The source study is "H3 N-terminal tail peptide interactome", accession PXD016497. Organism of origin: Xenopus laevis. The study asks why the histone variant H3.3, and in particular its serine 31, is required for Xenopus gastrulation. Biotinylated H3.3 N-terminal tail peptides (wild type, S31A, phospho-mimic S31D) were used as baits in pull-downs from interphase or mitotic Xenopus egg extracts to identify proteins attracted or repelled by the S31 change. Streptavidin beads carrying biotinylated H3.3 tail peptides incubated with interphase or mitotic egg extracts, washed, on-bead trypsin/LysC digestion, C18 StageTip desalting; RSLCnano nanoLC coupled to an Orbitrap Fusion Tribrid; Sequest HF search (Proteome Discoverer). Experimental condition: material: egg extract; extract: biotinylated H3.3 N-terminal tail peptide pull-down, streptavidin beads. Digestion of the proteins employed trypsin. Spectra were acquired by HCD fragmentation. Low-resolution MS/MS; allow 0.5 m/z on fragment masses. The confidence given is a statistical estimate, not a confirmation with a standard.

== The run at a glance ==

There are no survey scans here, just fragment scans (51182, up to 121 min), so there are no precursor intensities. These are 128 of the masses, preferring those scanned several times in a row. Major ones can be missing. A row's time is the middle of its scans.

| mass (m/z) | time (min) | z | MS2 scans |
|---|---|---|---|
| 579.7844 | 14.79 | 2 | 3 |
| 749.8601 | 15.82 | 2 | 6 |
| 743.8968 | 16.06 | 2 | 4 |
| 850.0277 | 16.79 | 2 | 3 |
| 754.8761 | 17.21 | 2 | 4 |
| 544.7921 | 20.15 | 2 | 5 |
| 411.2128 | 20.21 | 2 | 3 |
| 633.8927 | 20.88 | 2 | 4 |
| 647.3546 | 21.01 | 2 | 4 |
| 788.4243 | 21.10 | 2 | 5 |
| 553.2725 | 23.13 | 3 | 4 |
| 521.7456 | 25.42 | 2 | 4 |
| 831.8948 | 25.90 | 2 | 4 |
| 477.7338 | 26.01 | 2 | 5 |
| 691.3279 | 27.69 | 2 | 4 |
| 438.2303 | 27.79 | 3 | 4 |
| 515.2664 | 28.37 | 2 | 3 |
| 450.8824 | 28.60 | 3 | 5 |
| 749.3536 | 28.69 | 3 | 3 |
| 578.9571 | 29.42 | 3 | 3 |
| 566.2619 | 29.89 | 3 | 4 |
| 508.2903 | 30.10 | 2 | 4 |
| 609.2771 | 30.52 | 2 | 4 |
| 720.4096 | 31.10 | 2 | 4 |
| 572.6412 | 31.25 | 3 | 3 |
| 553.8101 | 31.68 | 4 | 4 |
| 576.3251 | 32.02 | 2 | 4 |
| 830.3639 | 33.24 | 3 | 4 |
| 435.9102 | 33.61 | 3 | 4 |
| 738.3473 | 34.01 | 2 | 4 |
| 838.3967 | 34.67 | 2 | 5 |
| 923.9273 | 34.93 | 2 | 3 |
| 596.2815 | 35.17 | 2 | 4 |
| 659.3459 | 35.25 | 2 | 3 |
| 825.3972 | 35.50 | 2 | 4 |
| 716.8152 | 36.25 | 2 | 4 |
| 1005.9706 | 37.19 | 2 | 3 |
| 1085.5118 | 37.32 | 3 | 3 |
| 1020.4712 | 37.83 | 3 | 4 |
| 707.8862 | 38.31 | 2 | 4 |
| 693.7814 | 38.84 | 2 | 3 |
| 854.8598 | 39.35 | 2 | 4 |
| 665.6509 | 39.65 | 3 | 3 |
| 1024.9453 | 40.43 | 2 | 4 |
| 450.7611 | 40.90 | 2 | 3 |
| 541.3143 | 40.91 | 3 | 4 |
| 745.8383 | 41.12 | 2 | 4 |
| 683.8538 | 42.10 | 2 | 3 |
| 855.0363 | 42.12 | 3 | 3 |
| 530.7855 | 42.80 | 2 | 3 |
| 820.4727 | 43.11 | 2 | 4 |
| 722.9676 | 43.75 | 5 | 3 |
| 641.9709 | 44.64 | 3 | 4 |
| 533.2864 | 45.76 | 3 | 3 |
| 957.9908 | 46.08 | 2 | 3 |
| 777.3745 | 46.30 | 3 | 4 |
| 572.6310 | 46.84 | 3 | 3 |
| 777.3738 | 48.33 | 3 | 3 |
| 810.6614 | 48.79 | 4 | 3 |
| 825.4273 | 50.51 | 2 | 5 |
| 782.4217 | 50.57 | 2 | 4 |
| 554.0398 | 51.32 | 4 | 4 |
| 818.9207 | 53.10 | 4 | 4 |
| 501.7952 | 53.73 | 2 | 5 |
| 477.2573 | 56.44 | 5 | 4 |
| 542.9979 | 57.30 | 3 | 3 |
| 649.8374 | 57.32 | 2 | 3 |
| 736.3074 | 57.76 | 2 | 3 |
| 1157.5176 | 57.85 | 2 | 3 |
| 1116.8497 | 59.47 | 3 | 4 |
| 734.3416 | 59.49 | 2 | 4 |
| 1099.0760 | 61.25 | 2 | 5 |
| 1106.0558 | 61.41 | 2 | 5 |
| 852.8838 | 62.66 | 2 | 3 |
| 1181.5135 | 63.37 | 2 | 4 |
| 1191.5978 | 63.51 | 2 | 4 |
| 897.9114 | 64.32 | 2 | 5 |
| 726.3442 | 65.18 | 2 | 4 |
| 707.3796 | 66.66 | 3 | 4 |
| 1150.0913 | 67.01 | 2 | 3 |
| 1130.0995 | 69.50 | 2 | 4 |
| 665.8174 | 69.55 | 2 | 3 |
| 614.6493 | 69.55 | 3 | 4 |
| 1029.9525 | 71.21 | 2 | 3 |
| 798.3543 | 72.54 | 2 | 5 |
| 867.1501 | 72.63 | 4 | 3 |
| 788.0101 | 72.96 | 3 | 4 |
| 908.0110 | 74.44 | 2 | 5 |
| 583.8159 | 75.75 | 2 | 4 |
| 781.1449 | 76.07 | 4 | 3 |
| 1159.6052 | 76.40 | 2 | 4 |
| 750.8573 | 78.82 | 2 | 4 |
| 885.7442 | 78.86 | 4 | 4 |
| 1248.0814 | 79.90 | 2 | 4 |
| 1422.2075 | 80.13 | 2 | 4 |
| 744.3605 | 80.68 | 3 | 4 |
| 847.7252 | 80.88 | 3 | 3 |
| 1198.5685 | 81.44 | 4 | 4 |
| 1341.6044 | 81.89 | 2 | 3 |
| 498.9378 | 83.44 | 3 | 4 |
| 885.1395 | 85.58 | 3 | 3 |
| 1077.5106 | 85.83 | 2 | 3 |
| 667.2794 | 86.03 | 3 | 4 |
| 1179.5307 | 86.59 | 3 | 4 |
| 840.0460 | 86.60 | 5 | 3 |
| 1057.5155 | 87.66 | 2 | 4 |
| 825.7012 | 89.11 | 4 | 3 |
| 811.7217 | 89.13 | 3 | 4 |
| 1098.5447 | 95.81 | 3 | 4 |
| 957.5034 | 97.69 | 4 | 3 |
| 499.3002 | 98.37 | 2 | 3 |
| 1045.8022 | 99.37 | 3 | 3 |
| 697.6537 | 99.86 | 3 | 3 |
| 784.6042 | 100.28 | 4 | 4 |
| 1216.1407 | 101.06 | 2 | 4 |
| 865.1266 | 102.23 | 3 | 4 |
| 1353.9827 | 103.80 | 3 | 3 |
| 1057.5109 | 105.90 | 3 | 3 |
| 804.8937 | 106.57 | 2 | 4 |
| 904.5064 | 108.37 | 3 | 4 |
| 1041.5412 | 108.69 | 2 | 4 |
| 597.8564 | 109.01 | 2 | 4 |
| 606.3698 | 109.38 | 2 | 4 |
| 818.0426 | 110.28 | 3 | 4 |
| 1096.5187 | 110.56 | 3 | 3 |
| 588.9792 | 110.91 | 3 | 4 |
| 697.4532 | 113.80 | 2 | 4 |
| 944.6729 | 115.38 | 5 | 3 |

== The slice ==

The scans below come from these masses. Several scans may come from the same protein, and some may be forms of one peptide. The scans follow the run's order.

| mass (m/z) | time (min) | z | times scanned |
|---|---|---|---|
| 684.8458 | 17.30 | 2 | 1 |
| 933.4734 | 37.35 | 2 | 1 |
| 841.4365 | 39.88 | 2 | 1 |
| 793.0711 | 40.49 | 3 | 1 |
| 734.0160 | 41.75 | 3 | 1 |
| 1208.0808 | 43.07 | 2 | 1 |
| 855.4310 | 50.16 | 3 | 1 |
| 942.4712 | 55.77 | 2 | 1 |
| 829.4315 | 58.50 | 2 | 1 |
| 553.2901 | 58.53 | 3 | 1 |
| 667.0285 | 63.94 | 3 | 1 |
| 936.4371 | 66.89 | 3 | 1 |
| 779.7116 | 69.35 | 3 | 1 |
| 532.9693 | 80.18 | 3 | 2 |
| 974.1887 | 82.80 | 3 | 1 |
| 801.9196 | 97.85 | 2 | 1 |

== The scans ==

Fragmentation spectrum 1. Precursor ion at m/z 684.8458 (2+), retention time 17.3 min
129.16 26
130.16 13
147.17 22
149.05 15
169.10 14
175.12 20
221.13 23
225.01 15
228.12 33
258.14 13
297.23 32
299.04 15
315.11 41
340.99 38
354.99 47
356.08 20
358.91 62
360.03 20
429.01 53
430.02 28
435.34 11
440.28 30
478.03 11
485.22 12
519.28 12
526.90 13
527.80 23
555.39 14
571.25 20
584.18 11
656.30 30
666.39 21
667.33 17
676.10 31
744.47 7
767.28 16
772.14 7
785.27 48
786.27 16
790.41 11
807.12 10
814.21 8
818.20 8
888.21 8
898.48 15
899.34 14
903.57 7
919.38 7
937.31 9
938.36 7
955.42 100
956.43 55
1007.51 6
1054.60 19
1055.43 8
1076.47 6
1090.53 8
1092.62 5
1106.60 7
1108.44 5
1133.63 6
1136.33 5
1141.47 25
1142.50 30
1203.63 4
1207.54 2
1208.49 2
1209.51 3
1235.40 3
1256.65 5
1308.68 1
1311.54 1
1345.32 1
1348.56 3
Peptide call: LNSVGIETDQHR
How sure: 0.99
Source protein: Large ribosomal subunit protein P2 (rplp2.L, Q0IHG1)
Fragment annotation: 955.42 = y8, 956.43 = y8 isotope, 785.27 = y6, 315.11 = b3, 228.12 = b2, 297.23 = b3-H2O, 676.10 = p-H2O++, 440.28 = y3, 656.30 = y5, 1141.47 = y10, 527.80 = y9++, 175.12 = y1, 571.25 = y10++, 1054.60 = y9, 786.27 = y6 isotope, 767.28 = y6-H2O, 898.48 = y7, 555.39 = y4, 584.18 = b6, 1055.43 = y9 isotope

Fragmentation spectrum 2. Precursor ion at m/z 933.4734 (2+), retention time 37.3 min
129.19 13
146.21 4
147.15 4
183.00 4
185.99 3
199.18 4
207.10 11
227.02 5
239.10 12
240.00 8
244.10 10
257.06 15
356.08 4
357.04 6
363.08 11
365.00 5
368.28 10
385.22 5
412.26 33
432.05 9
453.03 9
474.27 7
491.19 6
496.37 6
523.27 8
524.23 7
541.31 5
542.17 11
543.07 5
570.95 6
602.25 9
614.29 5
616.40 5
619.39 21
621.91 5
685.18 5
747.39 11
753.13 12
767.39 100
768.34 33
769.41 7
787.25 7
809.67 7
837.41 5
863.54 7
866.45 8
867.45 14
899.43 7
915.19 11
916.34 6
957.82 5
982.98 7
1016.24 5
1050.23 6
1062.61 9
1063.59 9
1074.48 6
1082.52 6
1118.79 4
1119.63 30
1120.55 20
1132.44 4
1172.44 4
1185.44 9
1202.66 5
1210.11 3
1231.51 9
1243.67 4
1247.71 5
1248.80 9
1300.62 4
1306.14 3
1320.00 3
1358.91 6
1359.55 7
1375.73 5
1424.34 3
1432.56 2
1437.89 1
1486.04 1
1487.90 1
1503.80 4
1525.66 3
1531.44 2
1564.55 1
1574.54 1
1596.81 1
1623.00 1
Peptide call: SFQQQQGPVVPEEPAPK
How sure: 0.99
Source protein: Huntingtin (htt.L, A0A8J1MRE8)
Fragment annotation: 767.39 = y7, 412.26 = y4, 768.34 = y7 isotope, 1119.63 = y11, 619.39 = b5, 1120.55 = y11 isotope, 129.19 = y1-H2O, 207.10 = a2, 363.08 = b3, 747.39 = b6, 244.10 = y2, 1062.61 = y10, 602.25 = b5-NH3, 523.27 = y5-H2O, 866.45 = y8, 787.25 = b7-NH3, 491.19 = b4, 1082.52 = b10-NH3, 1247.71 = y12, 1375.73 = y13, 541.31 = y5, 147.15 = y1, 1503.80 = y14

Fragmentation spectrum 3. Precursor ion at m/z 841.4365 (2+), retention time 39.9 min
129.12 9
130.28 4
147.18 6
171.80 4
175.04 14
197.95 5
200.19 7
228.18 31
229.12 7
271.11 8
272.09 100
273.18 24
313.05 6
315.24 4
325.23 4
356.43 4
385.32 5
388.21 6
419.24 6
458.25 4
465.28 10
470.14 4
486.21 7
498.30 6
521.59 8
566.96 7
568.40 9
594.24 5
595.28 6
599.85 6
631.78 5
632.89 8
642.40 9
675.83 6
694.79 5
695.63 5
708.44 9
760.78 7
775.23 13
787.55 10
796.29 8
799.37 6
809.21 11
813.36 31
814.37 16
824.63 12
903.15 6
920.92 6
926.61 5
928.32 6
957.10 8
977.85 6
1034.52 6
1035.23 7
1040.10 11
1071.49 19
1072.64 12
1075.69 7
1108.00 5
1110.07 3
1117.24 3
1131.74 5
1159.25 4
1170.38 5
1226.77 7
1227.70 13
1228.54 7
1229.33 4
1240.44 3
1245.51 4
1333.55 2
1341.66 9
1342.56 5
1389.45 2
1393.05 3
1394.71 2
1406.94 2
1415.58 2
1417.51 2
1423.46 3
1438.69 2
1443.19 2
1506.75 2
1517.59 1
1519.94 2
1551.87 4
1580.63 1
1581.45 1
Peptide call: ININGVNNSNGVVDPR
How sure: 0.99
Source protein: Ubiquitin-conjugating enzyme E2 variant 1 (ube2v1.S, A0A1L8ELD8)
Fragment annotation: 272.09 = y2, 228.18 = b2, 1071.49 = y10, 175.04 = y1, 1227.70 = y12, 1072.64 = y10 isotope, 642.40 = y6, 708.44 = b7-NH3, 1341.66 = y13, 568.40 = y5-NH3, 486.21 = y4, 1228.54 = y12 isotope, 200.19 = a2, 594.24 = b6-NH3, 926.61 = b9, 1342.56 = y13 isotope, 1551.87 = y15-NH3

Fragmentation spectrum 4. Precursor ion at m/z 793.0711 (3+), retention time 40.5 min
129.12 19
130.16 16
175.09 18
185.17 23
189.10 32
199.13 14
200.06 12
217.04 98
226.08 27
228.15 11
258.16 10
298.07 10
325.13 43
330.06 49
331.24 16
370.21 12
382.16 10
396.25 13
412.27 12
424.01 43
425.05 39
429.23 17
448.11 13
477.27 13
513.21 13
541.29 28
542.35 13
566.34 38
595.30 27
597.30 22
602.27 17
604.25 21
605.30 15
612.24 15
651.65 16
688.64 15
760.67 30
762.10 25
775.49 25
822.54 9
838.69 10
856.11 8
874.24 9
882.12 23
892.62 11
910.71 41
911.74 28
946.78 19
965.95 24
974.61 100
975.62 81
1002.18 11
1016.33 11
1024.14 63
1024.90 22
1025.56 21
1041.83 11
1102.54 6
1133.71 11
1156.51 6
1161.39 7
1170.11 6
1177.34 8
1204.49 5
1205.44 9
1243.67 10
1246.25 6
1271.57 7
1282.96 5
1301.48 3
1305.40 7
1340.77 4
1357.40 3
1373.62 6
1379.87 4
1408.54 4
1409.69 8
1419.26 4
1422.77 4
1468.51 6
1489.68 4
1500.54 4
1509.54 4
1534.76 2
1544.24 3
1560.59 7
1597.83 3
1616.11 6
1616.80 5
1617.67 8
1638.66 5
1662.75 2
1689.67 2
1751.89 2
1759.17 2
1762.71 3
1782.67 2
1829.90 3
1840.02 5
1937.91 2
Peptide call: SEIVGAGFDEESNEDKKPLALK at M+1
How sure: 0.98
Source protein: Forkhead box protein I2-B (foxi2-b, Q63ZH2)
Fragment annotation: 974.61 = y18++, 217.04 = b2, 1024.14 = y19++, 330.06 = b3, 910.71 = y16++, 189.10 = a2, 541.29 = y5, 882.12 = y15++, 129.12 = y1-H2O, 429.23 = b4, 602.27 = b12-H2O++, 199.13 = b2-H2O, 542.35 = y5 isotope, 1500.54 = y13, 1597.83 = y14-H2O, 1762.71 = y15, 1689.67 = b16-H2O

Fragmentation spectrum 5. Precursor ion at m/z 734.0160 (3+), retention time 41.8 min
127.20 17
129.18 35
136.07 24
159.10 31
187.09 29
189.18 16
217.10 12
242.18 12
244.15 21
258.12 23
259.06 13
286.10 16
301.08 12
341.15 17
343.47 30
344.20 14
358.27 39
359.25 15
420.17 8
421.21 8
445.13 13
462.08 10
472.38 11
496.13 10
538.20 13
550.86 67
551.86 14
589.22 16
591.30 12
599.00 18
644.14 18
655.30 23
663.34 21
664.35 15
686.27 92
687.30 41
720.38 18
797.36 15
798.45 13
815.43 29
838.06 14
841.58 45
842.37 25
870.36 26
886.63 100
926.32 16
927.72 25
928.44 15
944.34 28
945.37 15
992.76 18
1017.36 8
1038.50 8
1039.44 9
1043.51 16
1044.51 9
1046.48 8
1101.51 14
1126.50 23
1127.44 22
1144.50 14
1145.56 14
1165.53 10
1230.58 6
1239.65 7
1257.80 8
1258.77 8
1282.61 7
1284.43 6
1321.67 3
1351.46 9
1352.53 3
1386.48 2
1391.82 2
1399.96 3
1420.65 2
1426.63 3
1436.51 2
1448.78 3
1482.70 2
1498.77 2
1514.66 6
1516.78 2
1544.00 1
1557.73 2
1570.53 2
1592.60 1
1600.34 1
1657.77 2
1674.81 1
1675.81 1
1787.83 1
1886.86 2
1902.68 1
Peptide call: VWNDEHYVTLQEPGSSPNK
How sure: 0.99
Source protein: Transferrin receptor protein 1 (tfrc.L, A0A1L8G9X7)
Fragment annotation: 686.27 = y7, 687.30 = y7 isotope, 358.27 = y3, 129.18 = y1-H2O, 159.10 = immonium W, 343.47 = y7++, 815.43 = y8, 944.34 = b7, 136.07 = immonium Y, 1126.50 = b9-H2O, 258.12 = a2 or b4++, 244.15 = y2-NH3, 644.14 = b5, 341.15 = y3-NH3, 589.22 = y6, 926.32 = b7-H2O or y9-NH3, 286.10 = b2, 1043.51 = b8, 945.37 = b7 isotope, 797.36 = y8-H2O or b13-H2O++, 1144.50 = b9, 445.13 = y4, 472.38 = y9++, 1039.44 = y10-NH3, 1044.51 = b8 isotope, 1038.50 = y10-H2O, 1514.66 = b12

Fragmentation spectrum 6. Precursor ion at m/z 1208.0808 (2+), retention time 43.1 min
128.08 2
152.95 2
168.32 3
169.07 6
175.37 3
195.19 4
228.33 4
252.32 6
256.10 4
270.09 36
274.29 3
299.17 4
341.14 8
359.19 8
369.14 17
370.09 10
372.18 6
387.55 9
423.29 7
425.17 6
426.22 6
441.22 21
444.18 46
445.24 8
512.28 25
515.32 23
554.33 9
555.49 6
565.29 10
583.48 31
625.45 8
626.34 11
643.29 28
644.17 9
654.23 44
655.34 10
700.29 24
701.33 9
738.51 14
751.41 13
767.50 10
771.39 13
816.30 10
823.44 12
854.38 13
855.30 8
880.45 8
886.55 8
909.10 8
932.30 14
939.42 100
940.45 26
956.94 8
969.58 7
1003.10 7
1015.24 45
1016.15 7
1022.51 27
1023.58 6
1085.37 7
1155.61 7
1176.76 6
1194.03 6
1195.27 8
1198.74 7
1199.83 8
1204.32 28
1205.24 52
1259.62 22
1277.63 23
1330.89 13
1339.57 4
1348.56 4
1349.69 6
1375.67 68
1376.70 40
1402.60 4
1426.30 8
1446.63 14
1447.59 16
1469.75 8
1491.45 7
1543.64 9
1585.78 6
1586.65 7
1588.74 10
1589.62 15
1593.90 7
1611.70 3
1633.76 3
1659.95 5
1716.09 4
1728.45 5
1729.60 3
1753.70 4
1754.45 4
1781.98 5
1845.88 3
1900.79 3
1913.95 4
Peptide call: LSSVPSGGAAAAAPAST(ph)PAAGGAAPAEK
How sure: 0.85
Also possible: something unlisted (prob. 0.15)
Source protein: Large ribosomal subunit protein P2 (rplp2l.S, A4FVF5)
Fragment annotation: 939.42 = y11, 1375.67 = y15, 444.18 = y4, 1015.24 = y24++, 1376.70 = y15 isotope, 270.09 = b3-H2O, 643.29 = y7, 1022.51 = y12-H3PO4 or b13-H2O, 940.45 = y11 isotope, 700.29 = y8, 515.32 = y5, 1277.63 = y15-H3PO4 or b16-H2O, 369.14 = b4-H2O, 1446.63 = y16, 771.39 = y9, 626.34 = y7-NH3, 1588.74 = y18, 701.33 = y8 isotope, 644.17 = y7 isotope, 359.19 = a4, 1199.83 = p-NH3++, 445.24 = y4 isotope, 880.45 = b11-H2O, 969.58 = b12, 426.22 = y4-H2O, 1348.56 = y16-H3PO4, 1913.95 = y23-H2O, 1900.79 = b23

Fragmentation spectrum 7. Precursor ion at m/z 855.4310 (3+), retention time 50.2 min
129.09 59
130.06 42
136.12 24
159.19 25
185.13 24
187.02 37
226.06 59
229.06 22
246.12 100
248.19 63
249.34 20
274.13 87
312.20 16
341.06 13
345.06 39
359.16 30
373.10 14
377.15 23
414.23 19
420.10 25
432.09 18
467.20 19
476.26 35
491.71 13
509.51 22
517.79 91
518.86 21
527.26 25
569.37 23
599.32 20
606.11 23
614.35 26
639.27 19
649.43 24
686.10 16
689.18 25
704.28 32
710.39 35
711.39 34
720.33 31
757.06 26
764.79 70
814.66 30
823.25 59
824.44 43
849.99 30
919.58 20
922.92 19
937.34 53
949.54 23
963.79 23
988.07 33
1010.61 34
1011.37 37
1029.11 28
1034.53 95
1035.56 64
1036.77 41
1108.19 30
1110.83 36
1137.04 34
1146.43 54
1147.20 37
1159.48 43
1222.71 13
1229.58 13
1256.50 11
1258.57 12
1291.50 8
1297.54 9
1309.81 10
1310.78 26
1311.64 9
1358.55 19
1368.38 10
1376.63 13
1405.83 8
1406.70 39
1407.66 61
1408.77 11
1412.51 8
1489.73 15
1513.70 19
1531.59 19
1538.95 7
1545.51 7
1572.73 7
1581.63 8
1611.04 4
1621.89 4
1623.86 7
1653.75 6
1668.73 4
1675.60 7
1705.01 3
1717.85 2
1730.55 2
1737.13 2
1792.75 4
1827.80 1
Peptide call: SWASLFHNSKPSSTPQVAYVETK
How sure: 0.99
Source protein: Ubiquitin carboxyl-terminal hydrolase 10-A (usp10-a, Q2NL57)
Fragment annotation: 246.12 = a2, 1034.53 = y9, 517.79 = y9++, 274.13 = b2, 1035.56 = y9 isotope, 248.19 = y2, 129.09 = y1-H2O, 1146.43 = y21++, 937.34 = y17++ or y8, 1159.48 = b21++, 345.06 = b3, 1406.70 = y13, 1110.83 = y20++, 476.26 = y4, 710.39 = y6, 1010.61 = y18++, 704.28 = y13++, 814.66 = b15++, 757.06 = b14-H2O++, 159.19 = immonium W, 527.26 = b5-H2O, 136.12 = immonium Y, 377.15 = y3, 963.79 = b18++, 639.27 = y5, 1513.70 = b14-NH3, 414.23 = b4-H2O, 432.09 = b4, 1222.71 = y11, 1621.89 = y15, 1717.85 = y16-H2O

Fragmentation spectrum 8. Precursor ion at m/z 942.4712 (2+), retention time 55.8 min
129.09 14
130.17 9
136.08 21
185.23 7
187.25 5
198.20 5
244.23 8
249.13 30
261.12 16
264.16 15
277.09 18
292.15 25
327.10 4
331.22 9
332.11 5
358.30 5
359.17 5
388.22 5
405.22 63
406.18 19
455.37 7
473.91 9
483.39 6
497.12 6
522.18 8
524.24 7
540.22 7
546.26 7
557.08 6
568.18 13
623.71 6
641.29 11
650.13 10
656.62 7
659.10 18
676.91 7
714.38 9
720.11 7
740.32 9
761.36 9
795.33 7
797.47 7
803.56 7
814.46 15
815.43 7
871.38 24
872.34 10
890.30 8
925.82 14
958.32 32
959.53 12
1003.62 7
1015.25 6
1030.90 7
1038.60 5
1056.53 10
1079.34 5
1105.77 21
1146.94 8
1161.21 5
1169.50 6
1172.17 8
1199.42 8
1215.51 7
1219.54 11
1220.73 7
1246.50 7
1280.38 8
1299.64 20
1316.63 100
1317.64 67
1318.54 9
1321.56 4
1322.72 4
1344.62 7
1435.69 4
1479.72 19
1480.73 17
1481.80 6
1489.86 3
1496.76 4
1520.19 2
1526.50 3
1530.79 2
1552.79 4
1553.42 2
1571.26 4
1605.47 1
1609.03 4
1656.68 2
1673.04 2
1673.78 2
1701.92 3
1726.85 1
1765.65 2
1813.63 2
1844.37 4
Peptide call: LYQYPNFSGPNSALANK
How sure: 0.99
Source protein: Eukaryotic translation initiation factor 2A (eif2a, Q7ZY11)
Fragment annotation: 1316.63 = y13, 1317.64 = y13 isotope, 405.22 = b3, 958.32 = y10, 249.13 = a2, 871.38 = y9, 136.08 = immonium Y, 1299.64 = y13-NH3, 1479.72 = y14, 406.18 = b3 isotope, 659.10 = y13++, 277.09 = b2, 1480.73 = y14 isotope, 261.12 = y2, 814.46 = y8, 129.09 = y1-H2O, 568.18 = b4, 1219.54 = y12, 872.34 = y9 isotope, 761.36 = b6-H2O, 740.32 = y14++, 797.47 = y8-NH3, 815.43 = y8 isotope, 540.22 = a4, 1220.73 = y12 isotope, 388.22 = b3-NH3, 1552.79 = b14

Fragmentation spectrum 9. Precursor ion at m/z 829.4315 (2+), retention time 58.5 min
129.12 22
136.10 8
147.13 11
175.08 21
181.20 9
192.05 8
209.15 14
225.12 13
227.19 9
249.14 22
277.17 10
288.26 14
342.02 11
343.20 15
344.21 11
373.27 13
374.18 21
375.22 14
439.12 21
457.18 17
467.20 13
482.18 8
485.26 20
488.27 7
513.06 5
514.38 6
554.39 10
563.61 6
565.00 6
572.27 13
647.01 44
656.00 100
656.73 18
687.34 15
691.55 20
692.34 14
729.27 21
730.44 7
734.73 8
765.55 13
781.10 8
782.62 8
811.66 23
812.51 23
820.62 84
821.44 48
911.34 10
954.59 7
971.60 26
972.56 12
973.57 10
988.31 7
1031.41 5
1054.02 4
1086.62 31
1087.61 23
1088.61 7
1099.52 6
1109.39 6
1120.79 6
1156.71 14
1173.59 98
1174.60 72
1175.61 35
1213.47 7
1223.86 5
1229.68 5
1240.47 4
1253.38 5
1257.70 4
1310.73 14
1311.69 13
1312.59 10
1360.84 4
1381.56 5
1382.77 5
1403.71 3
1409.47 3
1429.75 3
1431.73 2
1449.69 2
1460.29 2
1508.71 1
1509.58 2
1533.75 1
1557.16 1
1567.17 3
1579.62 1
Peptide call: EFAHSDLENTLILR
How sure: 0.99
Source protein: Transferrin receptor protein 1 (tfrc.L, A0A1L8G9X7)
Fragment annotation: 656.00 = y11++, 1173.59 = y10, 820.62 = p-H2O++, 1174.60 = y10 isotope, 647.01 = y11-H2O++, 1086.62 = y9, 971.60 = y8, 1087.61 = y9 isotope, 249.14 = a2, 175.08 = y1, 485.26 = b4, 691.55 = y12++, 457.18 = a4, 687.34 = b6, 288.26 = y2, 1310.73 = y11, 1156.71 = y10-NH3, 572.27 = b5, 1311.69 = y11 isotope, 467.20 = b4-H2O, 972.56 = y8 isotope, 554.39 = b5-H2O, 277.17 = b2, 911.34 = b8-H2O, 954.59 = y8-NH3, 514.38 = y4, 1229.68 = a11, 1257.70 = b11, 1240.47 = b11-NH3

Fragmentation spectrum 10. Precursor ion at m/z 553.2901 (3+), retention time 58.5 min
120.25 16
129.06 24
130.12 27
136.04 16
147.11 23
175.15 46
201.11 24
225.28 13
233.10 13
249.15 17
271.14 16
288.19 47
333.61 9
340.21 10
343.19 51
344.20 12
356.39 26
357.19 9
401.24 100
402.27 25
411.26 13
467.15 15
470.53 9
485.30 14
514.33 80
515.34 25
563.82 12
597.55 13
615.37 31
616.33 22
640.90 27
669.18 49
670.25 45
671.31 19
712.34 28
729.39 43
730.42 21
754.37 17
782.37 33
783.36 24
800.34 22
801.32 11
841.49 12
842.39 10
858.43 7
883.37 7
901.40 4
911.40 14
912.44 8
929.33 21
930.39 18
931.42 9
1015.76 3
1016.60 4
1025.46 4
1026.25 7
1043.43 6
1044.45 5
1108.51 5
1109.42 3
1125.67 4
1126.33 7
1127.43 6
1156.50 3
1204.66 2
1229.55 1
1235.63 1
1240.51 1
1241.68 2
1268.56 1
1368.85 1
Same neutral mass as scan 9, in a different charge state and at about the same time. The peaks in common include that scan's b4, y1, y2 and y4.
Peptide call: EFAHSDLENTLILR
How sure: 0.99
Source protein: Transferrin receptor protein 1 (tfrc.L, A0A1L8G9X7)
Fragment annotation: 401.24 = y3, 514.33 = y4, 669.18 = b6-H2O, 288.19 = y2, 175.15 = y1, 729.39 = y6, 615.37 = y5, 712.34 = y6-NH3, 515.34 = y4 isotope, 402.27 = y3 isotope, 201.11 = y3++, 800.34 = b7, 929.33 = b8, 730.42 = y6 isotope, 249.15 = a2, 271.14 = y2-NH3, 467.15 = b4-H2O, 911.40 = b8-H2O, 485.30 = b4, 563.82 = b10-H2O++, 841.49 = y7-NH3, 801.32 = b7 isotope, 912.44 = b8-H2O isotope, 858.43 = y7, 1043.43 = b9, 1025.46 = b9-H2O, 901.40 = a8, 1156.50 = y10-NH3, 1240.51 = b11-NH3

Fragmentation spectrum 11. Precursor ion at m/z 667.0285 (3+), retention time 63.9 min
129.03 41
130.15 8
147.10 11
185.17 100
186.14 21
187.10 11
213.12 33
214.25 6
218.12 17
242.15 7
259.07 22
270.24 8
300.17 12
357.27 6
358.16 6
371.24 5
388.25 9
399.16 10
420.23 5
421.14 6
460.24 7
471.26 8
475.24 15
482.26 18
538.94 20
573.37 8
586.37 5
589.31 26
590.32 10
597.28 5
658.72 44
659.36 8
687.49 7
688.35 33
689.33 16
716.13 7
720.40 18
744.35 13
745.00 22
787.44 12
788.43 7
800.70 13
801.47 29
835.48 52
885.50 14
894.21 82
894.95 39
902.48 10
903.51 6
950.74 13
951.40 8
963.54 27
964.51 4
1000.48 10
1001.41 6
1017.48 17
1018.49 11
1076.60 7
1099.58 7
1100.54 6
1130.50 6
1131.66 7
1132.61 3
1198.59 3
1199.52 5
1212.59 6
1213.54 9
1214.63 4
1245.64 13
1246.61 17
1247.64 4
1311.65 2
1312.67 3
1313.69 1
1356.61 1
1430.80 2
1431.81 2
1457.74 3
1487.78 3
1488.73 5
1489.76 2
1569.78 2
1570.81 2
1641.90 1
Peptide call: VIGELGGKDLDDVVNSGLAK
How sure: 0.99
Source protein: Large ribosomal subunit protein P2 (rplp2l.S, A4FVF5)
Fragment annotation: 185.17 = a2, 894.21 = y18++, 129.03 = y1-H2O, 688.35 = y7, 213.12 = b2, 589.31 = y6, 1017.48 = y10, 218.12 = y2, 689.33 = y7 isotope, 475.24 = y5, 744.35 = y15++, 800.70 = y16++, 1245.64 = y12, 950.74 = y19++, 787.44 = y8, 147.10 = y1, 1018.49 = y10 isotope, 902.48 = y9, 399.16 = b4, 590.32 = y6 isotope, 1000.48 = y10-NH3, 388.25 = y4, 270.24 = b3, 242.15 = a3, 788.43 = y8 isotope, 687.49 = y13++, 716.13 = y14++, 903.51 = y9 isotope, 1001.41 = y10-NH3 isotope, 1212.59 = b12, 1130.50 = y11, 1487.78 = y15, 1311.65 = b13, 1431.81 = y14 isotope, 1430.80 = y14

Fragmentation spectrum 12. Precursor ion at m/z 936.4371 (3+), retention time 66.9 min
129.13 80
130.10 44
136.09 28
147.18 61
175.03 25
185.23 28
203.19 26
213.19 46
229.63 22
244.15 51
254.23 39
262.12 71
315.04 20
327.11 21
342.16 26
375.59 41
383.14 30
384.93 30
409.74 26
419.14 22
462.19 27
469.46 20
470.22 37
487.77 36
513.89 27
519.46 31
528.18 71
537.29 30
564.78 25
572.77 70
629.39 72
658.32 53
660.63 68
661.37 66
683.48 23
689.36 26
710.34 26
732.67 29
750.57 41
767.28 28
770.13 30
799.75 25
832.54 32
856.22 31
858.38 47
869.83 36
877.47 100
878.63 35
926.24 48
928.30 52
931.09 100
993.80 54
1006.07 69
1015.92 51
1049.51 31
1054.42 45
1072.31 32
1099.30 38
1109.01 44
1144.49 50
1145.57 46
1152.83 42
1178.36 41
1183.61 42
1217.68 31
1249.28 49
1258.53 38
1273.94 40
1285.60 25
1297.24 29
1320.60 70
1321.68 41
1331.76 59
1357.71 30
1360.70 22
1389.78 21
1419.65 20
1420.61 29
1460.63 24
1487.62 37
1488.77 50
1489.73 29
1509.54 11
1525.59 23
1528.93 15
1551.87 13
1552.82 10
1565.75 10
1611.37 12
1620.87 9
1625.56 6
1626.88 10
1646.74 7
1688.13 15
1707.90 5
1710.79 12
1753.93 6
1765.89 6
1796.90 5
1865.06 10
Peptide call: EAGTRNEESVALMVHEEFGQMSLDK
How sure: 0.98
Source protein: Transferrin receptor protein 1 (tfrc.L, A0A1L8G9X7)
Fragment annotation: 877.47 = b16++, 129.13 = y1-H2O, 629.39 = b12++ or b6, 262.12 = y2, 1320.60 = y11, 572.77 = b11++, 147.18 = y1, 1015.92 = b18++, 1144.49 = b11, 1145.57 = b11 isotope, 1054.42 = y9, 1183.61 = y10, 1321.68 = y11 isotope, 1273.94 = b23++, 1487.62 = b14, 487.77 = b9++, 869.83 = y23+++, 832.54 = y14++, 537.29 = b10++, 462.19 = y4, 710.34 = y12++, 342.16 = b4-NH3, 1419.65 = y12, 315.04 = b6++, 1646.74 = y14-NH3, 1753.93 = b16

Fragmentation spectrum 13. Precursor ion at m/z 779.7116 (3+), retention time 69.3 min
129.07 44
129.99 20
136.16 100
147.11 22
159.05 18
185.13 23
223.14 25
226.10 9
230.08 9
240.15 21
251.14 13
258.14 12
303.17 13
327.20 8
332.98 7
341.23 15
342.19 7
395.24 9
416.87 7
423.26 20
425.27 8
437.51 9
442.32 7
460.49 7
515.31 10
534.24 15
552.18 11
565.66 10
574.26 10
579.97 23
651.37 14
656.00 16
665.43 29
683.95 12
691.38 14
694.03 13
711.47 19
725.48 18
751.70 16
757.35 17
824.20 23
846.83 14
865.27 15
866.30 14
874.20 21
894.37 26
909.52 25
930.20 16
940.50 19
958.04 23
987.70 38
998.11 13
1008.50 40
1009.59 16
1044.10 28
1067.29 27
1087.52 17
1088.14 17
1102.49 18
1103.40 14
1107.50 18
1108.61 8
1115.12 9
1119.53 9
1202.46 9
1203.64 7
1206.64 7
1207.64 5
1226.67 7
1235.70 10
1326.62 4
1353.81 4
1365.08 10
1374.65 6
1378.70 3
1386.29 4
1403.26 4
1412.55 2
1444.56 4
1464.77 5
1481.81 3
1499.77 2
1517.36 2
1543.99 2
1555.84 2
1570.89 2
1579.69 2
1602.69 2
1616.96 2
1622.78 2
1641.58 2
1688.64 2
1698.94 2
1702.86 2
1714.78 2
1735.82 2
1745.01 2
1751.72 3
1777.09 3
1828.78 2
Peptide call: YSGNEAHDVEKVVEDIEYLK
How sure: 0.99
Source protein: NADH dehydrogenase [ubiquinone] 1 alpha subcomplex subunit 10, mitochondrial (ndufa10.S, Q6NTQ9)
Fragment annotation: 136.16 = immonium Y, 129.07 = y1-H2O, 1008.50 = y8, 665.43 = y5, 1044.10 = y18++, 894.37 = y15++, 909.52 = y7, 223.14 = a2, 958.04 = b17++, 147.11 = y1, 874.20 = b8, 423.26 = y3, 1102.49 = b10, 1107.50 = y9, 1009.59 = y8 isotope, 534.24 = y4-H2O or b5-NH3, 1103.40 = b10 isotope, 251.14 = b2, 552.18 = y4 or b10++, 1235.70 = y10, 1108.61 = y9 isotope, 1698.94 = y14-NH3

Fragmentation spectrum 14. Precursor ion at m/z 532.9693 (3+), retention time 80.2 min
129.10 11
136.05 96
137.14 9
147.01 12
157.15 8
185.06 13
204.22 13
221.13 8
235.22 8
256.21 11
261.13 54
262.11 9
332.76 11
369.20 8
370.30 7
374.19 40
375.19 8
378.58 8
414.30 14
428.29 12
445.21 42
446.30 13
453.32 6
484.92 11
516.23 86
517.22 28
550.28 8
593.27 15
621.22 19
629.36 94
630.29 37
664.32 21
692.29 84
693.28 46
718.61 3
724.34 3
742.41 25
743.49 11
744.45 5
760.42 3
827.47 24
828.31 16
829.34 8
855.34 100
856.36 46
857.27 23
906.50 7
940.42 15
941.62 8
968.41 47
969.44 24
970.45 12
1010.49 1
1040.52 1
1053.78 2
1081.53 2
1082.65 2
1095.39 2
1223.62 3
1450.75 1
Peptide call: MRYVAAYLLAALGGK
How sure: 0.99
Source protein: Large ribosomal subunit protein P2 (rplp2l.S, A4FVF5)
Fragment annotation: 855.34 = b7, 136.05 = immonium Y, 629.36 = y7, 516.23 = y6, 692.29 = b6, 261.13 = y3, 968.41 = b8, 856.36 = b7 isotope, 693.28 = b6 isotope, 445.21 = y5, 374.19 = y4, 630.29 = y7 isotope, 517.22 = y6 isotope, 742.41 = y8, 969.44 = b8 isotope, 664.32 = a6, 621.22 = b5, 593.27 = a5, 204.22 = y2, 446.30 = y5 isotope, 428.29 = b7++, 147.01 = y1, 484.92 = b8++, 743.49 = y8 isotope, 129.10 = y1-H2O, 550.28 = b4, 375.19 = y4 isotope, 453.32 = y9++, 1223.62 = b11, 1081.53 = b9, 1450.75 = b14

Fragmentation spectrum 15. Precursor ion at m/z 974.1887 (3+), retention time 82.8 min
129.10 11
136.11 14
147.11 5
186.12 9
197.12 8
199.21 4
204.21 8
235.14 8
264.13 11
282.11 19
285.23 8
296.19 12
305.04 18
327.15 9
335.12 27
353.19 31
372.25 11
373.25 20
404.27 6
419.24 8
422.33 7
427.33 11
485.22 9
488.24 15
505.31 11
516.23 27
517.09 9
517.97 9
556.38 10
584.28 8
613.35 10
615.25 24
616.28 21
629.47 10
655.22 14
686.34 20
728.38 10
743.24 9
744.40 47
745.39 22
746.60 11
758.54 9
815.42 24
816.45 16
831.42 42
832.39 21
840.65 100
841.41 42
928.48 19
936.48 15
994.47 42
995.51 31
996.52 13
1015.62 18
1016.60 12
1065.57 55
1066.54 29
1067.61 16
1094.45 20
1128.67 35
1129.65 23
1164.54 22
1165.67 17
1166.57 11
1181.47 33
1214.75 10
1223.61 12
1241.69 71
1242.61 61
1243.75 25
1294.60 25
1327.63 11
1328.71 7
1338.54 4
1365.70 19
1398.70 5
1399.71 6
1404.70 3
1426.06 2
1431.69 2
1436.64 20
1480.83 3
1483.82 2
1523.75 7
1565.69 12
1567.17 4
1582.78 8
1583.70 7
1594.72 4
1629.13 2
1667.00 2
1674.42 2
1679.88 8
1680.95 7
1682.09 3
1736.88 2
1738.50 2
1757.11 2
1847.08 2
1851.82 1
Peptide call: VTLLSDKEEILPPSAYVAYSPAATVTGK
How sure: 0.99
Source protein: Transferrin receptor protein 1 (tfrc.L, A0A1L8G9X7)
Fragment annotation: 840.65 = y17++, 1241.69 = b11, 1242.61 = b11 isotope, 1065.57 = y11, 744.40 = y8, 994.47 = y10, 831.42 = y9, 1128.67 = b10, 995.51 = y10 isotope, 1066.54 = y11 isotope, 1129.65 = b10 isotope, 1164.54 = y12, 745.39 = y8 isotope, 832.39 = y9 isotope, 928.48 = b17++, 1015.62 = b9, 305.04 = y3, 1165.67 = y12 isotope, 488.24 = y5-NH3, 136.11 = immonium Y, 296.19 = b3-H2O, 1016.60 = b9 isotope, 1223.61 = b11-H2O, 129.10 = y1-H2O, 427.33 = b4, 1327.63 = y13, 505.31 = y5, 186.12 = y2-H2O, 743.24 = y15++, 1582.78 = y16, 1679.88 = y17, 204.21 = y2, 1328.71 = y13 isotope, 1680.95 = y17 isotope, 1583.70 = y16 isotope, 404.27 = y4, 147.11 = y1, 1398.70 = y14, 1757.11 = b16

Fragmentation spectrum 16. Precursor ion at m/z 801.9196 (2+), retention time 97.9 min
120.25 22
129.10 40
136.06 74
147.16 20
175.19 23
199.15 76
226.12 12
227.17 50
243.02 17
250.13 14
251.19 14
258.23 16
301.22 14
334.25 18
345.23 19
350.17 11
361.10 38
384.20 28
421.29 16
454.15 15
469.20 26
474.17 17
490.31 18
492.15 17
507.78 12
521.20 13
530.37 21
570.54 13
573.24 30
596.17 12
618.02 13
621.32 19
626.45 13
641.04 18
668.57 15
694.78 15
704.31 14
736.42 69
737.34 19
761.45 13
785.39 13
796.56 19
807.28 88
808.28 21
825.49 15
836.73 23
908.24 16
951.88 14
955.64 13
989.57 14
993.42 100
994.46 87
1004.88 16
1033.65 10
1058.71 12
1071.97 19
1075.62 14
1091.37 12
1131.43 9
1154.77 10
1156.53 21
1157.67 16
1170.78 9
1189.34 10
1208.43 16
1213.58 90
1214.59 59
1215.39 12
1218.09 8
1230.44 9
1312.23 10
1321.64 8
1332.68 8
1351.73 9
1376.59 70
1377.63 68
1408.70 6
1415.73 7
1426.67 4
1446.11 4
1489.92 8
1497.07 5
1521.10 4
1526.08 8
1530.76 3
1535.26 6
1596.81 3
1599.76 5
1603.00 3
Peptide call: LLYGYWAYVLGER
How sure: 0.99
Source protein: a variant or close relative of NADH dehydrogenase [ubiquinone] 1 alpha subcomplex subunit 10, mitochondrial (ndufa10.S, Q6NTQ9)
Fragment annotation: 993.42 = y8, 1213.58 = y10, 807.28 = y7, 199.15 = a2, 136.06 = immonium Y, 1376.59 = y11, 736.42 = y6, 1377.63 = y11 isotope, 1214.59 = y10 isotope, 227.17 = b2, 361.10 = y3, 573.24 = y5, 175.19 = y1, 808.28 = y7 isotope, 1156.53 = y9, 737.34 = y6 isotope, 474.17 = y4, 1157.67 = y9 isotope

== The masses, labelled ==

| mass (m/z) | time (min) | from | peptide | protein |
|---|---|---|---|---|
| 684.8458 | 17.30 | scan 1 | LNSVGIETDQHR | rplp2.L |
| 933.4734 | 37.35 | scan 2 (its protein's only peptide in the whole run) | SFQQQQGPVVPEEPAPK | htt.L (rests on one peptide) |
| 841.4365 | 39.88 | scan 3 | ININGVNNSNGVVDPR | ube2v1.S |
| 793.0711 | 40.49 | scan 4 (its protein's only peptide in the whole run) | SEIVGAGFDEESNEDKKPLALK at M+1 | foxi2-b (rests on one peptide) |
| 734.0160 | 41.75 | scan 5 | VWNDEHYVTLQEPGSSPNK | tfrc.L |
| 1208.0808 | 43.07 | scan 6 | LSSVPSGGAAAAAPAST(ph)PAAGGAAPAEK | rplp2l.S |
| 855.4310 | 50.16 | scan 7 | SWASLFHNSKPSSTPQVAYVETK | usp10-a |
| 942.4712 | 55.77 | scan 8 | LYQYPNFSGPNSALANK | eif2a |
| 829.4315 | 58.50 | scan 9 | EFAHSDLENTLILR | tfrc.L |
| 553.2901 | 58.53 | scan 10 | EFAHSDLENTLILR | tfrc.L |
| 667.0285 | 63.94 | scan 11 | VIGELGGKDLDDVVNSGLAK | rplp2l.S |
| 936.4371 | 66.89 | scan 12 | EAGTRNEESVALMVHEEFGQMSLDK | tfrc.L |
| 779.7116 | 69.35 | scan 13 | YSGNEAHDVEKVVEDIEYLK | ndufa10.S |
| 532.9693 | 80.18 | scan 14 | MRYVAAYLLAALGGK | rplp2l.S |
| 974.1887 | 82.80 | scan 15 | VTLLSDKEEILPPSAYVAYSPAATVTGK | tfrc.L |
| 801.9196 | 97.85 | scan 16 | LLYGYWAYVLGER | a variant or close relative of ndufa10.S |

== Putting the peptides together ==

- Scans 5, 9, 10, 12 and 15: 4 peptides of Transferrin receptor protein 1 (tfrc.L, A0A1L8G9X7). These scans cover residues 163-234 and 674-687 of its 775 residues.
- Scans 6, 11 and 14: 3 peptides of Large ribosomal subunit protein P2 (rplp2l.S, A4FVF5). These scans cover residues 1-15 and 42-89 of its 111 residues.
- Scans 13 and 16: 2 peptides of NADH dehydrogenase [ubiquinone] 1 alpha subcomplex subunit 10, mitochondrial (ndufa10.S, Q6NTQ9) or of its close relatives.